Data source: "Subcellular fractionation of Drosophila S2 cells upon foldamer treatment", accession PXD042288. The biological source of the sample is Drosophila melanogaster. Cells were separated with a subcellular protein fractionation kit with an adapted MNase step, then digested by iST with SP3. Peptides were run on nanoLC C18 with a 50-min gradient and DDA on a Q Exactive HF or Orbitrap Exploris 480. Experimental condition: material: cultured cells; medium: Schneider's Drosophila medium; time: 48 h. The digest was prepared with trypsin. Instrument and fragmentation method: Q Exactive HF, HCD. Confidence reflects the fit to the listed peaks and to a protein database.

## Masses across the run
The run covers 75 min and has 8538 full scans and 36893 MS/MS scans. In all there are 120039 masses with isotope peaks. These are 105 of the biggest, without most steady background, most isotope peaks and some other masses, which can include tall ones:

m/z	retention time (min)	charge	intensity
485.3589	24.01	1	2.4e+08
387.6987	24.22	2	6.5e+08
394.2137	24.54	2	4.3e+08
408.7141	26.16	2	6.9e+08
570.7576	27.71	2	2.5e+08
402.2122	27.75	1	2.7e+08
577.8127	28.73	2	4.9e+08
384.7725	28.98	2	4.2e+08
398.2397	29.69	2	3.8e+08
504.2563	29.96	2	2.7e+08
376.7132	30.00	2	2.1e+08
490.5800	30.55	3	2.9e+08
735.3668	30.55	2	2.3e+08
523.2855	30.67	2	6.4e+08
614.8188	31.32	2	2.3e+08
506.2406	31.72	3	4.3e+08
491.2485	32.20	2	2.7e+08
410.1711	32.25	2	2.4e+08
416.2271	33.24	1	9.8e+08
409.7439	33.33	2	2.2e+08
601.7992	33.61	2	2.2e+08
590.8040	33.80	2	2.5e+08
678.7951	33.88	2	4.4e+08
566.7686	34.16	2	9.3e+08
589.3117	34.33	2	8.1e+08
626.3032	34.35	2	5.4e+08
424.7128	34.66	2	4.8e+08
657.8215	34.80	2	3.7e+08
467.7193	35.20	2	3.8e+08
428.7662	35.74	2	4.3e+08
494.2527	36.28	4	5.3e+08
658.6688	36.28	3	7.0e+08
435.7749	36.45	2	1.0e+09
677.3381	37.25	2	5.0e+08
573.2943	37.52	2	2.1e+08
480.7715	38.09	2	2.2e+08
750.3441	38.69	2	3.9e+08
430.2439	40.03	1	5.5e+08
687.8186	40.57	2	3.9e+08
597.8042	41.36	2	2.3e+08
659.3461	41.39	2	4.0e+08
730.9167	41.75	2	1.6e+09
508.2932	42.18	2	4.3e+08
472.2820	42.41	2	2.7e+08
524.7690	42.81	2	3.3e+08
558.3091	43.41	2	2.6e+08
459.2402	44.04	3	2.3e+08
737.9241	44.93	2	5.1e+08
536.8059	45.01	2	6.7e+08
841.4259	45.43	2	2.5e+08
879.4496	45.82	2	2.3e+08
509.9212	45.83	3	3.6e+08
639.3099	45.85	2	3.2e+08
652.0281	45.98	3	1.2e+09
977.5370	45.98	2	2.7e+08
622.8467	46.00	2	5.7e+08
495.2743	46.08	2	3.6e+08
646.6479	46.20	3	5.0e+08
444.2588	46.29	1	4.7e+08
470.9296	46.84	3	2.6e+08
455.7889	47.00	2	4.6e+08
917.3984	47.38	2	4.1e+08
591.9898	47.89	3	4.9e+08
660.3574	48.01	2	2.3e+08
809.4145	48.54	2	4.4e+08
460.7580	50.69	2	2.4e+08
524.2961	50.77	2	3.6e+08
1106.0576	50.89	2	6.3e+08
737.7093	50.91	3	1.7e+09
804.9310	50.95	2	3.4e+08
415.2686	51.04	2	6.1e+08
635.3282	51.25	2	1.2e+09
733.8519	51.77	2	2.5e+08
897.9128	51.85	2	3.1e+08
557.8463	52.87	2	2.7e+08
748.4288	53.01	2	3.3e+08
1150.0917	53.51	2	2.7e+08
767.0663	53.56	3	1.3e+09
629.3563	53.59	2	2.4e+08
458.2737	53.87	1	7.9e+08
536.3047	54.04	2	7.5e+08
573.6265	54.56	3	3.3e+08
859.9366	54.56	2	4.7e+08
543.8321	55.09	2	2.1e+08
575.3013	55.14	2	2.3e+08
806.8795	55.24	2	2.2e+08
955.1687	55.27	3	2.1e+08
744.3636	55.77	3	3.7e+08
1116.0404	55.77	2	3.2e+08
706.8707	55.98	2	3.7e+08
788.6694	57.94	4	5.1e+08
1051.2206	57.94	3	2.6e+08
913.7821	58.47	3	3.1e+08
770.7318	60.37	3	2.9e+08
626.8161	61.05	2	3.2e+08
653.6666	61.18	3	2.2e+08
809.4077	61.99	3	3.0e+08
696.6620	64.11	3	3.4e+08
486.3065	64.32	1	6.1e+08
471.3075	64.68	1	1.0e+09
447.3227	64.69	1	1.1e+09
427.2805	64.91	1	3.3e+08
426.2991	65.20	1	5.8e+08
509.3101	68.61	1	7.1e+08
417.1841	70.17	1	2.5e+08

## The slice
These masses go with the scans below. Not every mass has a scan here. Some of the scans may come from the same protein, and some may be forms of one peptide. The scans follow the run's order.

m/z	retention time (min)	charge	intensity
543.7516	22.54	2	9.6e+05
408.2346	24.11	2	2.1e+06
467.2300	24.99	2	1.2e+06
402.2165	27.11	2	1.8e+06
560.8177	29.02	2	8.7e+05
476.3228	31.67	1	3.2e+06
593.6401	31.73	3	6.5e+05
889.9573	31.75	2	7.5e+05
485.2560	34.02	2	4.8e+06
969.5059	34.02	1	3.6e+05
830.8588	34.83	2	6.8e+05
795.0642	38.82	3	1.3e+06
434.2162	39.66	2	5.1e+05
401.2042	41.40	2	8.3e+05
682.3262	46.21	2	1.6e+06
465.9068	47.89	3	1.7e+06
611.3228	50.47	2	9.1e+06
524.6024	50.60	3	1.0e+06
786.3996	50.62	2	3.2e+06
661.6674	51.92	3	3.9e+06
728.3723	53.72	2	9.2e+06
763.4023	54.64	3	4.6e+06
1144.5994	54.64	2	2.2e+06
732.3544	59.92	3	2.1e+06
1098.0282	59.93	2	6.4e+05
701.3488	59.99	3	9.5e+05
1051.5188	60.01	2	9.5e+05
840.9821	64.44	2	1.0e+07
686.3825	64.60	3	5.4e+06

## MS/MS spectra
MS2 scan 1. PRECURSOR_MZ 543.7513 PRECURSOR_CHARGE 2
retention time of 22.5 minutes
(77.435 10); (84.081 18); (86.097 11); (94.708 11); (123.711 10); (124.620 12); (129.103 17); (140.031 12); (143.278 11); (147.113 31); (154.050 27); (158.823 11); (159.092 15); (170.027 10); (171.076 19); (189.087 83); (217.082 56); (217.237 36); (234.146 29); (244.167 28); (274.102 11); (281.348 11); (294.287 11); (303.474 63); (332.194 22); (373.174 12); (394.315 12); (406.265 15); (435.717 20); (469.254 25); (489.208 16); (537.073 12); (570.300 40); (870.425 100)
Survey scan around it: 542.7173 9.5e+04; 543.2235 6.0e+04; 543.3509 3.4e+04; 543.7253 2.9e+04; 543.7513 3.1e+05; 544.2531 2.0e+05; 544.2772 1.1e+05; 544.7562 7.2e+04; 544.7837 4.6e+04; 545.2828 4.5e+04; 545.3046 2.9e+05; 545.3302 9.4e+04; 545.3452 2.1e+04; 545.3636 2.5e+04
First choice: SEGGWTHNAK
Assignment confidence: 0.99
Ion assignments:
147.113: y1
332.194: y3
469.254: y4
570.300: y5
870.425: y8
435.717: y8^2+
217.082: b2
274.102: b3
129.103: y1-18
189.087: a2
84.081: immonium K-17
159.092: immonium W

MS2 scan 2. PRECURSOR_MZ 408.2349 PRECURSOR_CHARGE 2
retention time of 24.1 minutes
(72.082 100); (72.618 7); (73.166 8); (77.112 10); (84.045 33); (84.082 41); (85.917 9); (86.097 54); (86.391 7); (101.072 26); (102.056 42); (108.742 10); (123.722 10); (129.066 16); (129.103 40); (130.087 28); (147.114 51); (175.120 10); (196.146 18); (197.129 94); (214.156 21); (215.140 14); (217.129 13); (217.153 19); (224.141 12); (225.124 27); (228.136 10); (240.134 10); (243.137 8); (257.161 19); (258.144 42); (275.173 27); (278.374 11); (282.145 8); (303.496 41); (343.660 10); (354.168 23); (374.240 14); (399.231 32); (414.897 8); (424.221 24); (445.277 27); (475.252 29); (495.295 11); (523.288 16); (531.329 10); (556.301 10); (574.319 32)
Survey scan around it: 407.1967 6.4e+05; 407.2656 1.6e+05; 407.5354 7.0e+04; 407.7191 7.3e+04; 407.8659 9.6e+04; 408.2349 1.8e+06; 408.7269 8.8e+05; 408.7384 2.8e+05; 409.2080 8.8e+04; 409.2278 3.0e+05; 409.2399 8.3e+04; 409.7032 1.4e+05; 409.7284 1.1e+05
First choice: QLEAVQK
Assignment confidence: 0.99
Ion assignments:
147.114: y1
275.173: y2
374.240: y3
445.277: y4
574.319: y5
129.103: y1-18
130.087: y1-17
257.161: y2-18
258.144: y2-17
224.141: b2-18
225.124: b2-17
354.168: b3-17
424.221: b4-18
523.288: b5-18
101.072: a1
214.156: a2
399.231: p-18^2+
228.136: int VQ
72.082: immonium V
84.045: immonium E-18
84.082: immonium K-17
86.097: immonium L/I
102.056: immonium E

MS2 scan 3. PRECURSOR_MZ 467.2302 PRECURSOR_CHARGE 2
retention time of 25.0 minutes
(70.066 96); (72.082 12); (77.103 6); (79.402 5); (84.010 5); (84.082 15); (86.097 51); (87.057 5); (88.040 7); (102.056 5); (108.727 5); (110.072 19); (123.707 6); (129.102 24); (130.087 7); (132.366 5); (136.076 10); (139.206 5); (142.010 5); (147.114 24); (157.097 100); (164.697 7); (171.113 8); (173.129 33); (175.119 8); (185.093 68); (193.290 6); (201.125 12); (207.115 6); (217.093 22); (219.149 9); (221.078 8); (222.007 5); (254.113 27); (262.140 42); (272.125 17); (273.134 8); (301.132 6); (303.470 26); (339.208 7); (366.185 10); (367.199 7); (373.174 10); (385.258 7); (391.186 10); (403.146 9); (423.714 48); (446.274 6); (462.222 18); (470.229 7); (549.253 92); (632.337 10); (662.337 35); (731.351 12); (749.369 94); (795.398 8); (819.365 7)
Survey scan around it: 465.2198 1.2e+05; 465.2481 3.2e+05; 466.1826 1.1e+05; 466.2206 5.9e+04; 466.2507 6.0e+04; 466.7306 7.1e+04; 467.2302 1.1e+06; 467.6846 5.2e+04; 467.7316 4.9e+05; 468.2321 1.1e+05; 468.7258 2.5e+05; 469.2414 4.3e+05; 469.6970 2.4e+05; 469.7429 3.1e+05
First choice: SPSISAEDK
Assignment confidence: 0.99
Ion assignments:
147.114: y1
262.140: y2
391.186: y3
462.222: y4
549.253: y5
662.337: y6
749.369: y7
423.714: y8^2+
185.093: b2
272.125: b3
129.102: y1-18
130.087: y1-17
373.174: y3-18
366.185: y7-18^2+
254.113: b3-18
367.199: b4-18
157.097: a2
173.129: int SI-28
201.125: int SI
403.146: int SAED
70.066: immonium P
84.082: immonium K-17
86.097: immonium L/I
88.040: immonium D
102.056: immonium E

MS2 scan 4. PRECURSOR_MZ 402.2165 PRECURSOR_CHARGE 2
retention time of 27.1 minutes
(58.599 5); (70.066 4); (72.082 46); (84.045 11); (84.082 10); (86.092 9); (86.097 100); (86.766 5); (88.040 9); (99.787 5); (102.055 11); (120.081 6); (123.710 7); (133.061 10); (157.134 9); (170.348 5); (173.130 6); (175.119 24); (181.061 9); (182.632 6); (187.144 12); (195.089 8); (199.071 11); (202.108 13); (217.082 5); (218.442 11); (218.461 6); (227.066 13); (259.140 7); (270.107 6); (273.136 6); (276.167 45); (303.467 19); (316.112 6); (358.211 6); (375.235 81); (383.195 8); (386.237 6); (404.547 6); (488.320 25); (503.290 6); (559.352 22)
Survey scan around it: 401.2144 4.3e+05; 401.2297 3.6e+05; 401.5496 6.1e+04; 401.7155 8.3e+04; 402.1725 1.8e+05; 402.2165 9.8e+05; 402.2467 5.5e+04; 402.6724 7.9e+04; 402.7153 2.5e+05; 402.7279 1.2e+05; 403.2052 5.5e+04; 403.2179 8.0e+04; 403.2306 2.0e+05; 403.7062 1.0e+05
First choice: EDALVTR
Assignment confidence: 0.99
Ion assignments:
175.119: y1
276.167: y2
375.235: y3
488.320: y4
559.352: y5
316.112: b3
259.140: y2-17
358.211: y3-17
227.066: b2-18
102.055: a1
217.082: a2
72.082: immonium V
84.045: immonium E-18
86.097: immonium L/I
88.040: immonium D

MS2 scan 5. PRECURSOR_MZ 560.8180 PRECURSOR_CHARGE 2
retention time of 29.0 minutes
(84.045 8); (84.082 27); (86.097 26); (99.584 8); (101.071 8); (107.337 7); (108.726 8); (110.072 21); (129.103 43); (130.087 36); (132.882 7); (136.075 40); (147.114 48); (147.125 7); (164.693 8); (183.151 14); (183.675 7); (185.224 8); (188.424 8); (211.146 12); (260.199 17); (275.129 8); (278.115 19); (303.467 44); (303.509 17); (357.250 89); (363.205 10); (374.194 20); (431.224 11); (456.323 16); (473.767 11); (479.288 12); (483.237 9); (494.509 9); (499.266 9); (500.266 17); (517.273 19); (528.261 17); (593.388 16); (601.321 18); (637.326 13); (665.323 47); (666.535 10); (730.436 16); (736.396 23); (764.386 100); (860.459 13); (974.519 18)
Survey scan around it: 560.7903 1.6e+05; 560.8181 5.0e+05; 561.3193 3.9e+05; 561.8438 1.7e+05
First choice: YGGLHHVPLK
Assignment confidence: 0.99
Ion assignments:
147.114: y1
260.199: y2
357.250: y3
456.323: y4
593.388: y5
730.436: y6
479.288: y9^2+
278.115: b3
528.261: b5
665.323: b6
764.386: b7
431.224: b8^2+
974.519: b9
129.103: y1-18
130.087: y1-17
500.266: a5
637.326: a6
736.396: a7
183.151: int PL-28
211.146: int PL
275.129: int HH
374.194: int HHV
84.082: immonium K-17
86.097: immonium L/I
110.072: immonium H
136.075: immonium Y

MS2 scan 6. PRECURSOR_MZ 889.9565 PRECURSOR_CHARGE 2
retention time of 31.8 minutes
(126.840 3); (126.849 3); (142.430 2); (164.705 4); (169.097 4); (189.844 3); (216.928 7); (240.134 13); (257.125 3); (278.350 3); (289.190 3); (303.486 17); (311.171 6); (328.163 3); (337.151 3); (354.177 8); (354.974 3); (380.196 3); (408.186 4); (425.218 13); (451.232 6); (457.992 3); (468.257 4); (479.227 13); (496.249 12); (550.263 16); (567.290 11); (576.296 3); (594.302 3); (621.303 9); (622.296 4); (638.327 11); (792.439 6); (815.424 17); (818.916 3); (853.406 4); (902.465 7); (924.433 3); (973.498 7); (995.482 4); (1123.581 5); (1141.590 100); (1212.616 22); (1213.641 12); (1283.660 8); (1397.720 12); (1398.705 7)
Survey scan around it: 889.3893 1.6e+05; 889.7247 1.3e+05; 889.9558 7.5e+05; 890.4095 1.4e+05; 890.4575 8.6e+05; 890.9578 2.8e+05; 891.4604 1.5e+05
First choice: AAPAANAAPAASPAATADAAK
Assignment confidence: 0.99
Ion assignments:
289.190: y3
576.296: y6
815.424: y9
902.465: y10
973.498: y11
1141.590: y13
1212.616: y14
1283.660: y15
1397.720: y16
818.916: y19^2+
240.134: b3
311.171: b4
496.249: b6
567.290: b7
638.327: b8
1123.581: y13-18
479.227: b6-17
550.263: b7-17
621.303: b8-17
468.257: a6
169.097: int AP
257.125: int AAN
328.163: int AANA
354.177: int PAAN
425.218: int PAANA

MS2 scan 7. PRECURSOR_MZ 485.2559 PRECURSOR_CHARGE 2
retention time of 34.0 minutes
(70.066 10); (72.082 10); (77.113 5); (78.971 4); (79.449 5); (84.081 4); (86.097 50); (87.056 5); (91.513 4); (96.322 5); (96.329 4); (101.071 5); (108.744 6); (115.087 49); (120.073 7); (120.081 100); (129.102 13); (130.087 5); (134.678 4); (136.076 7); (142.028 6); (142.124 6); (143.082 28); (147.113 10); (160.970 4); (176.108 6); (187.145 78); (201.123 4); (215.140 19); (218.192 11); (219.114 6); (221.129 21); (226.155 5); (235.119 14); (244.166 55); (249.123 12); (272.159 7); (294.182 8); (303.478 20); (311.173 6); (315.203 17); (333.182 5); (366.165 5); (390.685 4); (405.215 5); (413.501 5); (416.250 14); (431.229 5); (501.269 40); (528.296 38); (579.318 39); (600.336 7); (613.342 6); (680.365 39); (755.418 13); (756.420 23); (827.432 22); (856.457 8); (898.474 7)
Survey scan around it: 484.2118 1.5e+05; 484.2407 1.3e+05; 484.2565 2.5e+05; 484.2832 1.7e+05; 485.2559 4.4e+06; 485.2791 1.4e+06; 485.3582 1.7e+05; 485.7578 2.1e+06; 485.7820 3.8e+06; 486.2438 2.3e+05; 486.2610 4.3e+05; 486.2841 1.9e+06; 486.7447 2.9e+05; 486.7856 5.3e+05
First choice: AAFTYTAPK
Assignment confidence: 0.99
Ion assignments:
147.113: y1
244.166: y2
315.203: y3
416.250: y4
579.318: y5
680.365: y6
827.432: y7
898.474: y8
143.082: b2
129.102: y1-18
130.087: y1-17
226.155: y2-18
405.215: y7-18^2+
115.087: a2
219.114: int AF
221.129: int FT-28
249.123: int FT
366.165: int TYT
70.066: immonium P
84.081: immonium K-17
120.081: immonium F
136.076: immonium Y

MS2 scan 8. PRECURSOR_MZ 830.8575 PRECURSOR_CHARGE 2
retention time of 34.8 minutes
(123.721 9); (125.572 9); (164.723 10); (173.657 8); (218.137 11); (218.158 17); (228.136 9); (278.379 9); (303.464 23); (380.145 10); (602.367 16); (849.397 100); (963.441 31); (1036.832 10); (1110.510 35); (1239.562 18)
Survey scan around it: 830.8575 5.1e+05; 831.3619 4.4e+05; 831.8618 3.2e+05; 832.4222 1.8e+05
First choice: GNSYEFNPTSSESNK
Assignment confidence: 0.90
Ion assignments:
849.397: y8
963.441: y9
1110.510: y10
1239.562: y11
380.145: int SYE

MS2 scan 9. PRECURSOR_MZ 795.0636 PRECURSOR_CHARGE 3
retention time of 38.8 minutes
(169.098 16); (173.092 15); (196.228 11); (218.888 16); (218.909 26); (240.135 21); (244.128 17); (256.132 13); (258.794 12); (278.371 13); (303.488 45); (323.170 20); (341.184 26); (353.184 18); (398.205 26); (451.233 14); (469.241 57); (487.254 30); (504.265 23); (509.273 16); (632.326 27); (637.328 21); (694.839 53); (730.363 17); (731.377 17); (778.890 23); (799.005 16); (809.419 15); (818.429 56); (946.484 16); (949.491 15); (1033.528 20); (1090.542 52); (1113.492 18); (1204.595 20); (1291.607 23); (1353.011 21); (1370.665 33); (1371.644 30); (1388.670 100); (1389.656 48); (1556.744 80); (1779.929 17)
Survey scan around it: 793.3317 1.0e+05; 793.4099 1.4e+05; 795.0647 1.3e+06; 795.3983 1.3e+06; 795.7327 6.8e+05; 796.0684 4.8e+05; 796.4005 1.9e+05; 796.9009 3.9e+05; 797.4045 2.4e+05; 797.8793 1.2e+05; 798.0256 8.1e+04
First choice: TATAAAPAATPAPSNGSQSVQDLEK
Assignment confidence: 0.99
Ion assignments:
504.265: y4
632.326: y5
818.429: y7
946.484: y8
1033.528: y9
1090.542: y10
1204.595: y11
1291.607: y12
1388.670: y13
694.839: y13^2+
730.363: y14^2+
1556.744: y15
778.890: y15^2+
173.092: b2
487.254: b6
244.128: y4-17^2+
1370.665: y13-18
1371.644: y13-17
256.132: b3-18
398.205: b5-18
469.241: b6-18
637.328: b8-18
809.419: b10-18
169.098: int AP
240.135: int AAP
341.184: int PAAT
353.184: int PAPS
509.273: int PAATPA

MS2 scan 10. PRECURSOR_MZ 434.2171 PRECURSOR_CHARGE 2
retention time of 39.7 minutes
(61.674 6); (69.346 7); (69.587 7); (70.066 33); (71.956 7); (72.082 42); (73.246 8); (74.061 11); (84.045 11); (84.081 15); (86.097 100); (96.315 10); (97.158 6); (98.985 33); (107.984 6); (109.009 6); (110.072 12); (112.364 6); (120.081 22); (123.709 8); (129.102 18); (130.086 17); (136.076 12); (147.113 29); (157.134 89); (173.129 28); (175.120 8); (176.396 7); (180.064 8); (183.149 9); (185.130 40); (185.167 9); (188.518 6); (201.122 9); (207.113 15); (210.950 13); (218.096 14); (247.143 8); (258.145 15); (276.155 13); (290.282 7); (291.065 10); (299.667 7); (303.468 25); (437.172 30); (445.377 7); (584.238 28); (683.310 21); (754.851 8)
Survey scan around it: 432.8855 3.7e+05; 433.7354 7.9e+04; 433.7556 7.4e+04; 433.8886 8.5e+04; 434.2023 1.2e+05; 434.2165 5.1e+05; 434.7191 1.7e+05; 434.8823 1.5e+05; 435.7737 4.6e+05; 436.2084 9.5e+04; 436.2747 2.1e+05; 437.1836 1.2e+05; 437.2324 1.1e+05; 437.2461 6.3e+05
First choice: ALVFC[+58.0055]EK
Assignment confidence: 0.90
Ion assignments:
147.113: y1
276.155: y2
437.172: y3
584.238: y4
683.310: y5
185.130: b2
129.102: y1-18
130.086: y1-17
258.145: y2-18
157.134: a2
247.143: int VF
291.065: int C[+58.0055]E
72.082: immonium V
84.045: immonium E-18
84.081: immonium K-17
86.097: immonium L/I
120.081: immonium F

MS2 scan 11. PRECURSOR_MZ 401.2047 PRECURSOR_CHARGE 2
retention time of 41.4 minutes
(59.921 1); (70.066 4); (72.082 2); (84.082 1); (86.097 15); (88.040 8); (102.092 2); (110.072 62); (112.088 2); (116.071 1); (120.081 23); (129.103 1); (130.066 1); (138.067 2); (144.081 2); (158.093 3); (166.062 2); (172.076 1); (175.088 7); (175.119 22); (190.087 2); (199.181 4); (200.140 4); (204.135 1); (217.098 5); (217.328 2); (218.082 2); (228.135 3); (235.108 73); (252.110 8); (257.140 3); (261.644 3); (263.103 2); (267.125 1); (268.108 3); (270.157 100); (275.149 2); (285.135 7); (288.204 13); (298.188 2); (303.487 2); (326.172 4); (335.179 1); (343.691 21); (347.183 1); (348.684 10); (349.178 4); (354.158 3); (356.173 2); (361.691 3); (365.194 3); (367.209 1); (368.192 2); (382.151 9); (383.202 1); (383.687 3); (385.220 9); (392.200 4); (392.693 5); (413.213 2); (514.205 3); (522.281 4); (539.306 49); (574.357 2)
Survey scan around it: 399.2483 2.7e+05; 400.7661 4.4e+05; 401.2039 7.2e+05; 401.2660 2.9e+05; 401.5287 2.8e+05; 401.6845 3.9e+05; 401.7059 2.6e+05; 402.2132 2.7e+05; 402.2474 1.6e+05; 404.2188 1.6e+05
First choice: no confident match

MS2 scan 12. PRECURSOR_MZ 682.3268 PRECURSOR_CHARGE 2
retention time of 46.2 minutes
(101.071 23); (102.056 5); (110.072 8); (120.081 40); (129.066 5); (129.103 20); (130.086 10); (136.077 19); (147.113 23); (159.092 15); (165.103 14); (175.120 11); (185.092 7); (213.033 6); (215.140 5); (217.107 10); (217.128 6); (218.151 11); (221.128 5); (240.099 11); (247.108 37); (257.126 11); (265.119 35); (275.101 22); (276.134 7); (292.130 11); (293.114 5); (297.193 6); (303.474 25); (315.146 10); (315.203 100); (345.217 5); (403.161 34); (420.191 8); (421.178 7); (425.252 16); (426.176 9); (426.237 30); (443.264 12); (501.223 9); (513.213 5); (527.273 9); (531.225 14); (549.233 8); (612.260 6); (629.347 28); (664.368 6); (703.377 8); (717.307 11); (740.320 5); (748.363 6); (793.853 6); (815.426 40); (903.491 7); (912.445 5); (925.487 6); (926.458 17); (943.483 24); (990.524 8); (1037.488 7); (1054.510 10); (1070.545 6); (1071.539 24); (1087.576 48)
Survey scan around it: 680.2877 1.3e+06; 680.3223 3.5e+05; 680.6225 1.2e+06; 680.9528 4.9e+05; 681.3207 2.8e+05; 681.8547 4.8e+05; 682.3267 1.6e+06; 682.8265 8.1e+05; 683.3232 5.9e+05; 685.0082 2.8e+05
First choice: EYQQWWQPAK
Assignment confidence: 0.99
Ion assignments:
147.113: y1
218.151: y2
315.203: y3
443.264: y4
629.347: y5
815.426: y6
943.483: y7
1071.539: y8
293.114: b2
421.178: b3
549.233: b4
129.103: y1-18
130.086: y1-17
297.193: y3-18
425.252: y4-18
426.237: y4-17
926.458: y7-17
1054.510: y8-17
275.101: b2-18
403.161: b3-18
531.225: b4-18
717.307: b5-18
102.056: a1
265.119: a2
257.126: int QQ
292.130: int YQ
315.146: int QW
420.191: int YQQ
101.071: immonium Q
136.077: immonium Y
159.092: immonium W

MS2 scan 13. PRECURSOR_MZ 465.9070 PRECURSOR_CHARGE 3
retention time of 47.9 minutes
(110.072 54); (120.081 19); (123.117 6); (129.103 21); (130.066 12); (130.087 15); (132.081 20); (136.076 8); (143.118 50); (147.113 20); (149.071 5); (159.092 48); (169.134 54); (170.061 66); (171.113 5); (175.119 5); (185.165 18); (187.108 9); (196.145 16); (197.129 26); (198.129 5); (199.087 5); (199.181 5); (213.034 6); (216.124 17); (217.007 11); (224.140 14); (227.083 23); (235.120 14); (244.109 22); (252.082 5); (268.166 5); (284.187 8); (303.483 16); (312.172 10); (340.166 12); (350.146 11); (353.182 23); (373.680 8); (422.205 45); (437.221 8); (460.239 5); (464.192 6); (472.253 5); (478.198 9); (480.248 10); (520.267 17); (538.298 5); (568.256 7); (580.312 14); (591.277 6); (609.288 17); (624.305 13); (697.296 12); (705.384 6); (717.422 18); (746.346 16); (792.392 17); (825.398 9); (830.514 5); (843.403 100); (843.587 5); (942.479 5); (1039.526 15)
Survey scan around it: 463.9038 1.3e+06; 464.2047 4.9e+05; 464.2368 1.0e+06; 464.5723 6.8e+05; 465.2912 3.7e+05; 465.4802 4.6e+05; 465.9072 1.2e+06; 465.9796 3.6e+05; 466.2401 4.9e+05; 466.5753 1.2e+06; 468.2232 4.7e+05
First choice: WGIPVPHEGFEK
Assignment confidence: 0.99
Ion assignments:
147.113: y1
480.248: y4
609.288: y5
746.346: y6
373.680: y6^2+
843.403: y7
422.205: y7^2+
942.479: y8
1039.526: y9
520.267: y9^2+
244.109: b2
129.103: y1-18
130.087: y1-17
591.277: y5-18
825.398: y7-18
143.118: int GI-28
169.134: int PV-28
171.113: int GI
197.129: int PV
235.120: int PH
268.166: int GIP
568.256: int PHEGF
697.296: int PHEGFE
110.072: immonium H
120.081: immonium F
159.092: immonium W

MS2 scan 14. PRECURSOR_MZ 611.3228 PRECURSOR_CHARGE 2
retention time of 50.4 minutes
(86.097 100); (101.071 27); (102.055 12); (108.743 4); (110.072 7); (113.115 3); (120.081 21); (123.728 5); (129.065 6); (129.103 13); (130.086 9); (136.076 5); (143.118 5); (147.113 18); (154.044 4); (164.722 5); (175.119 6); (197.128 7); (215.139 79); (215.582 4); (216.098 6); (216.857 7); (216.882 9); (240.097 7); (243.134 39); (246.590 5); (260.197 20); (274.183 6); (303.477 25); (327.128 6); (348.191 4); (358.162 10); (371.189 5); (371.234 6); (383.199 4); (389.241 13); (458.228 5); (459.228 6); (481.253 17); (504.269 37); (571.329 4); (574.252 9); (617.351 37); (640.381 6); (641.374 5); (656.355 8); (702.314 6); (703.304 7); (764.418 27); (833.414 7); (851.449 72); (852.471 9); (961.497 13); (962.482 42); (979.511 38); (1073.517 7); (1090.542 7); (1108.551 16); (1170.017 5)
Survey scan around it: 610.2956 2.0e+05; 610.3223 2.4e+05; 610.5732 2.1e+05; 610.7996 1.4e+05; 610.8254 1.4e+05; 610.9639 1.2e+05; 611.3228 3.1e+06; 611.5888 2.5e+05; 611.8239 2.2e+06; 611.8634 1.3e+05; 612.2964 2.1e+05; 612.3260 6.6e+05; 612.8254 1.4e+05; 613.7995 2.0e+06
First choice: LEQSFIDELK
Assignment confidence: 0.99
Ion assignments:
147.113: y1
260.197: y2
389.241: y3
504.269: y4
617.351: y5
764.418: y6
851.449: y7
979.511: y8
1108.551: y9
243.134: b2
371.189: b3
458.228: b4
833.414: b7
129.103: y1-18
130.086: y1-17
371.234: y3-18
961.497: y8-18
962.482: y8-17
481.253: y8-18^2+
1090.542: y9-18
215.139: a2
216.098: int QS
348.191: int SFI
358.162: int IDE
86.097: immonium L/I
101.071: immonium Q
102.055: immonium E
120.081: immonium F

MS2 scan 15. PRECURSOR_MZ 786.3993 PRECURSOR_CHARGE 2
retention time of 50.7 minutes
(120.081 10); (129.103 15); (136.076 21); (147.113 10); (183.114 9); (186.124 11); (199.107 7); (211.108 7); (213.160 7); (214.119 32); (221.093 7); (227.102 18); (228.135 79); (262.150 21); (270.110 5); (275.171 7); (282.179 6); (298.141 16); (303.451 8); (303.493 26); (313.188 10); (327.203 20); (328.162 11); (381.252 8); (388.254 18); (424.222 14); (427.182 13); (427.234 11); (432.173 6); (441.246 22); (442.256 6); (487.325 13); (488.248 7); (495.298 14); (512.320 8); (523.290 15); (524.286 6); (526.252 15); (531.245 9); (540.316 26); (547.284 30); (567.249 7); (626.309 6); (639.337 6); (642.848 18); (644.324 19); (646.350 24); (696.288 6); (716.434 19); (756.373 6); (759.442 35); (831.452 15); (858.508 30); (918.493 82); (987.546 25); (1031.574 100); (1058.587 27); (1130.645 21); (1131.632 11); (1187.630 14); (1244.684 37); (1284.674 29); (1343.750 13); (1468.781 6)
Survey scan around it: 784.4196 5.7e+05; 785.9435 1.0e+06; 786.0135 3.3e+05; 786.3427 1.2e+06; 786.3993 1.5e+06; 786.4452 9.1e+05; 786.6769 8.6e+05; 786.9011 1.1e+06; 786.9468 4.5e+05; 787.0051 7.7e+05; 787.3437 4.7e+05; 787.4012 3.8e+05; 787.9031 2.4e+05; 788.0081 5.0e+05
First choice: ESAPEAEVIVGLDSR
Assignment confidence: 0.99
Ion assignments:
262.150: y2
547.284: y5
646.350: y6
759.442: y7
858.508: y8
987.546: y9
1058.587: y10
1187.630: y11
1284.674: y12
642.848: y12^2+
270.110: b3-18
567.249: b6-18
696.288: b7-18
298.141: int APE
427.182: int PEAE
526.252: int PEAEV
639.337: int PEAEVI
Further peaks fit a co-eluting peptide: LNVNVISDTQVLQK, 2+, precursor 785.94. Ions: y1 147.113, b2 228.135, y2 275.171, b3 327.203, y3 388.254, b4 441.246, y4 487.325, b5 540.316, y6 716.434, y8 918.493, y9 1031.574, y10 1130.645, y11 1244.684, y12 1343.750

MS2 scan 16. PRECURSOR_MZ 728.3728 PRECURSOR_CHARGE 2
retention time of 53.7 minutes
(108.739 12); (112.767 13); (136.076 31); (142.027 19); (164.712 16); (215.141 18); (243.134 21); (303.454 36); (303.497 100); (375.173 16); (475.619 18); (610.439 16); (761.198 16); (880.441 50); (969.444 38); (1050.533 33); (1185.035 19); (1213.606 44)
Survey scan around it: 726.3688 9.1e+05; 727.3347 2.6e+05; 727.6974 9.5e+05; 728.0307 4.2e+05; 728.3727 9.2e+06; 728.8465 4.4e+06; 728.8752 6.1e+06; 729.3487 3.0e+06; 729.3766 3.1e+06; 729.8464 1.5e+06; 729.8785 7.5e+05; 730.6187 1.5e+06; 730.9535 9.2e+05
First choice: LEYGIDTFELQK
Assignment confidence: 0.90
Ion assignments:
880.441: y7
1050.533: y9
1213.606: y10
243.134: b2
215.141: a2
136.076: immonium Y

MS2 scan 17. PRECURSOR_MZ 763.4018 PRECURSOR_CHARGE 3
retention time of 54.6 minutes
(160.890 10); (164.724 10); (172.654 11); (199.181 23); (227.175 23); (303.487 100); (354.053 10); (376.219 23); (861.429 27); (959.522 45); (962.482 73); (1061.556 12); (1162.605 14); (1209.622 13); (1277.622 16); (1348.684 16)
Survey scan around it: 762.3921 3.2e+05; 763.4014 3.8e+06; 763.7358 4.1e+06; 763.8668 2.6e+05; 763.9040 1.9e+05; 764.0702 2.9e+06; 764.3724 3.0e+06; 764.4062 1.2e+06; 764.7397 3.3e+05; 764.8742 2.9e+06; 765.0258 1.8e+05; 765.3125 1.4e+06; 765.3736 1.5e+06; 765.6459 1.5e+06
First choice: LLVDTTPTVADTVTNEEISAAK
Assignment confidence: 0.90
Ion assignments:
376.219: y4
861.429: y8
962.482: y9
1061.556: y10
1162.605: y11
1277.622: y12
1348.684: y13
227.175: b2
1209.622: b12-18
199.181: a2

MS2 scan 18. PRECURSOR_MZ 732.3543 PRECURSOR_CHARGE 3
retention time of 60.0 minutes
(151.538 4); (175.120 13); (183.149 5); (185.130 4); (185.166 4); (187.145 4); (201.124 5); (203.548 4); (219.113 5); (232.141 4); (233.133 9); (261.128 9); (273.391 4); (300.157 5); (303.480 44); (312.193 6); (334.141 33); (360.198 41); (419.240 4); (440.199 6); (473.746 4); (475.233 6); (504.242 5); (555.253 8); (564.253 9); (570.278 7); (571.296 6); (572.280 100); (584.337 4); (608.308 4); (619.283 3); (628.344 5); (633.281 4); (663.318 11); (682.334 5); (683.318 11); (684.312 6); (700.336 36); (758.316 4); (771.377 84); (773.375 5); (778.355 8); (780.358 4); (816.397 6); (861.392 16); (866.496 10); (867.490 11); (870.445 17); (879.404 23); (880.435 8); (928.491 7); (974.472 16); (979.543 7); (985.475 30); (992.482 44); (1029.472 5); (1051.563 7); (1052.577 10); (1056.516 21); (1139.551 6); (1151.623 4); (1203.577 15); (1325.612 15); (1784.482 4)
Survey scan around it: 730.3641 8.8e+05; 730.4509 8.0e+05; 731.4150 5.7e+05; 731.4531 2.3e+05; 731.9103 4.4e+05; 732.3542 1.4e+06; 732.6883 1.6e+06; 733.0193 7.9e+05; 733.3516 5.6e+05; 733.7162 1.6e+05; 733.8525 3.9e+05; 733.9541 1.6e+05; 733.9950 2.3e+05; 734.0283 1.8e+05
First choice: M(ox)LVGM(ox)VDTIFADVAQPDQGR
Assignment confidence: 0.99
Ion assignments:
175.120: y1
232.141: y2
475.233: y4
572.280: y5
700.336: y6
771.377: y7
870.445: y8
985.475: y9
1056.516: y10
1203.577: y11
816.397: y15^2+
261.128: b2
360.198: b3
564.253: b5
663.318: b6
778.355: b7
879.404: b8
992.482: b9
1139.551: b10
1325.612: b12
555.253: y5-17
682.334: y6-18
683.318: y6-17
861.392: b8-18
974.472: b9-18
233.133: a2
219.113: int FA
334.141: int FAD

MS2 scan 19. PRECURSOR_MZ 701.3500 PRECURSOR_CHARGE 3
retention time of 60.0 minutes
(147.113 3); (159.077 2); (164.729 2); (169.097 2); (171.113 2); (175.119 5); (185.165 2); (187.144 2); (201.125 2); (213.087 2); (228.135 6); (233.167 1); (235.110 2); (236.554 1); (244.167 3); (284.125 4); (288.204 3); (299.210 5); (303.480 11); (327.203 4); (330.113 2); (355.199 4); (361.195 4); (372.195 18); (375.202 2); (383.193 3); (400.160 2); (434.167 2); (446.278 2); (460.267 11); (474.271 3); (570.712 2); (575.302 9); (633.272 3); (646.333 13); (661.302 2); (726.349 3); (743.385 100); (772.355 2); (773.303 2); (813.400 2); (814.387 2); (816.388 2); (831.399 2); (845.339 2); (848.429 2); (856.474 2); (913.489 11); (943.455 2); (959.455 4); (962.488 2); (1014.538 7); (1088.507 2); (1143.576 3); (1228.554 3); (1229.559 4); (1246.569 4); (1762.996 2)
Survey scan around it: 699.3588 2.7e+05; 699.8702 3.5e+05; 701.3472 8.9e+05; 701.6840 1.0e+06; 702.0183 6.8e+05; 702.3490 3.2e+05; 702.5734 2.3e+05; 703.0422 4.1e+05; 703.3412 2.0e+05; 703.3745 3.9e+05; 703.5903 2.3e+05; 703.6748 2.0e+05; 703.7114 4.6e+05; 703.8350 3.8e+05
First choice: GIGVFGNDAQETGIPADVWR
Assignment confidence: 0.99
Ion assignments:
175.119: y1
361.195: y2
460.267: y3
575.302: y4
646.333: y5
743.385: y6
372.195: y6^2+
856.474: y7
913.489: y8
1014.538: y9
1143.576: y10
171.113: b2
228.135: b3
327.203: b4
474.271: b5
831.399: b9
959.455: b10
1088.507: b11
1246.569: b13
726.349: y6-17
813.400: b9-18
1228.554: b13-18
1229.559: b13-17
299.210: a4
446.278: a5
159.077: int TG
169.097: int PA
284.125: int PAD
383.193: int PADV
434.167: int FGND

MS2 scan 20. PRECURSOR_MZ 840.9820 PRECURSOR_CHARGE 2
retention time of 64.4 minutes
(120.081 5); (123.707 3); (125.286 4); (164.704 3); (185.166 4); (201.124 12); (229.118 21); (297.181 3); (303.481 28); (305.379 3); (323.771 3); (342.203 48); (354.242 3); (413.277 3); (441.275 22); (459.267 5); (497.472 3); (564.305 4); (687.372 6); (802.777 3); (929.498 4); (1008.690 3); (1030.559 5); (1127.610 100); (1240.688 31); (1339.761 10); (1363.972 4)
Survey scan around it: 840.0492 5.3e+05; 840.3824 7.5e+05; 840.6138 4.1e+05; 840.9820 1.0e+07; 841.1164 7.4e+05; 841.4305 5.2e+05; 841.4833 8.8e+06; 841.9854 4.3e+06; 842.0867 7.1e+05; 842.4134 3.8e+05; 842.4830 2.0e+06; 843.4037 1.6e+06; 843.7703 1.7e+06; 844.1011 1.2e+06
First choice: DLLVLPTLELDNGLR
Assignment confidence: 0.99
Ion assignments:
459.267: y4
687.372: y6
929.498: y8
1030.559: y9
1127.610: y10
564.305: y10^2+
1240.688: y11
1339.761: y12
229.118: b2
342.203: b3
441.275: b4
201.124: a2
413.277: a4

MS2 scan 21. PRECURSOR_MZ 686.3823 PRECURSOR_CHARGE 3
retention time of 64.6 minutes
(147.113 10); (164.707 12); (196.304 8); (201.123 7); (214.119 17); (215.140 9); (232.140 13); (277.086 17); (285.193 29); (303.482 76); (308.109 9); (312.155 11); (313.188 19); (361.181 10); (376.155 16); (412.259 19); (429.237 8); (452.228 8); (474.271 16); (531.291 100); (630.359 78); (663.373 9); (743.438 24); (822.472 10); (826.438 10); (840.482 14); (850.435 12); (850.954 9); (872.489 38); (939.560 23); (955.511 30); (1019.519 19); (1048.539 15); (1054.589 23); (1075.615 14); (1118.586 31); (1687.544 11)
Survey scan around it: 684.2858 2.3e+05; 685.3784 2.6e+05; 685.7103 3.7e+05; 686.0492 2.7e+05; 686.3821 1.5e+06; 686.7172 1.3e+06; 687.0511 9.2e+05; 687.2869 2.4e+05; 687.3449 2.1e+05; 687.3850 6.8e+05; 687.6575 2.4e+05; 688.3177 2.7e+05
First choice: VGGVVVESLVVM(ox)ELVGLEGR
Assignment confidence: 0.99
Ion assignments:
232.140: y2
361.181: y3
474.271: y4
531.291: y5
630.359: y6
743.438: y7
872.489: y8
1019.519: y9
1118.586: y10
214.119: b3
313.188: b4
412.259: b5
840.482: b9
939.560: b10
1054.589: y10-64
822.472: b9-18
285.193: a4
201.123: int SL
277.086: int M(ox)E
376.155: int VM(ox)E
429.237: int VESL

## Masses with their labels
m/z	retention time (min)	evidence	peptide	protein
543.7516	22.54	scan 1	SEGGWTHNAK	MetRS
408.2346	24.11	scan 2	QLEAVQK	MetRS
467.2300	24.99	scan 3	SPSISAEDK	Aprt
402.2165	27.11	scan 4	EDALVTR	Fib
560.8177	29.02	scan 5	YGGLHHVPLK	MetRS
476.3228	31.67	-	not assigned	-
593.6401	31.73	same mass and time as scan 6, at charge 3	AAPAANAAPAASPAATADAAK	MetRS
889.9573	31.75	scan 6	AAPAANAAPAASPAATADAAK	MetRS
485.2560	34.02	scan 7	AAFTYTAPK	MetRS
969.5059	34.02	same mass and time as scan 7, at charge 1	AAFTYTAPK	MetRS
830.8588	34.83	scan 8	GNSYEFNPTSSESNK	RNA helicase (Q7K4L8)
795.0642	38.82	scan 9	TATAAAPAATPAPSNGSQSVQDLEK	MetRS
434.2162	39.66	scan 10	ALVFC[+58.0055]EK	MetRS
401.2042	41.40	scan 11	not assigned	-
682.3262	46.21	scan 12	EYQQWWQPAK	MetRS
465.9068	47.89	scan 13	WGIPVPHEGFEK	MetRS
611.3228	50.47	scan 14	LEQSFIDELK	MetRS
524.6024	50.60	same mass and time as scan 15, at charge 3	ESAPEAEVIVGLDSR	Aprt
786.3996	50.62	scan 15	ESAPEAEVIVGLDSR	Aprt
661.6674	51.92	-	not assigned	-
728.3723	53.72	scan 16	LEYGIDTFELQK	Aprt
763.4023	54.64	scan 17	LLVDTTPTVADTVTNEEISAAK	MetRS
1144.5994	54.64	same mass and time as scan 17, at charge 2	LLVDTTPTVADTVTNEEISAAK	MetRS
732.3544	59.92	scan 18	M(ox)LVGM(ox)VDTIFADVAQPDQGR	Fib
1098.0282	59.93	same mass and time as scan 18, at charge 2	M(ox)LVGM(ox)VDTIFADVAQPDQGR	Fib
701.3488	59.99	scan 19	GIGVFGNDAQETGIPADVWR	MetRS
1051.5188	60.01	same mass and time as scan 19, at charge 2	GIGVFGNDAQETGIPADVWR	MetRS
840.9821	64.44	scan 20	DLLVLPTLELDNGLR	MetRS
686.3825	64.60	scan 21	VGGVVVESLVVM(ox)ELVGLEGR	Aprt

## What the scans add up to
- Scans 1, 2, 5, 6, 7, 9, 10, 12, 13, 14, 17, 19 and 20: 13 peptides of Methionine--tRNA ligase, cytoplasmic (MetRS, A1ZBE9). These scans cover residues 40-54, 190-199, 209-239, 460-469, 491-502, 525-534, 591-610, 649-655, 797-806, 873-897, 932-938 and 942-962 of its 1022 residues.
- Scans 3, 15, 16 and 21: 4 peptides of Adenine phosphoribosyltransferase (Aprt, P12426). These scans cover residues 2-10, 57-71, 107-118 and 150-169 of its 182 residues.
- Scans 4 and 18: 2 peptides of rRNA 2'-O-methyltransferase fibrillarin (Fib, Q9W1V3). These scans cover residues 128-134 and 250-269 of its 344 residues.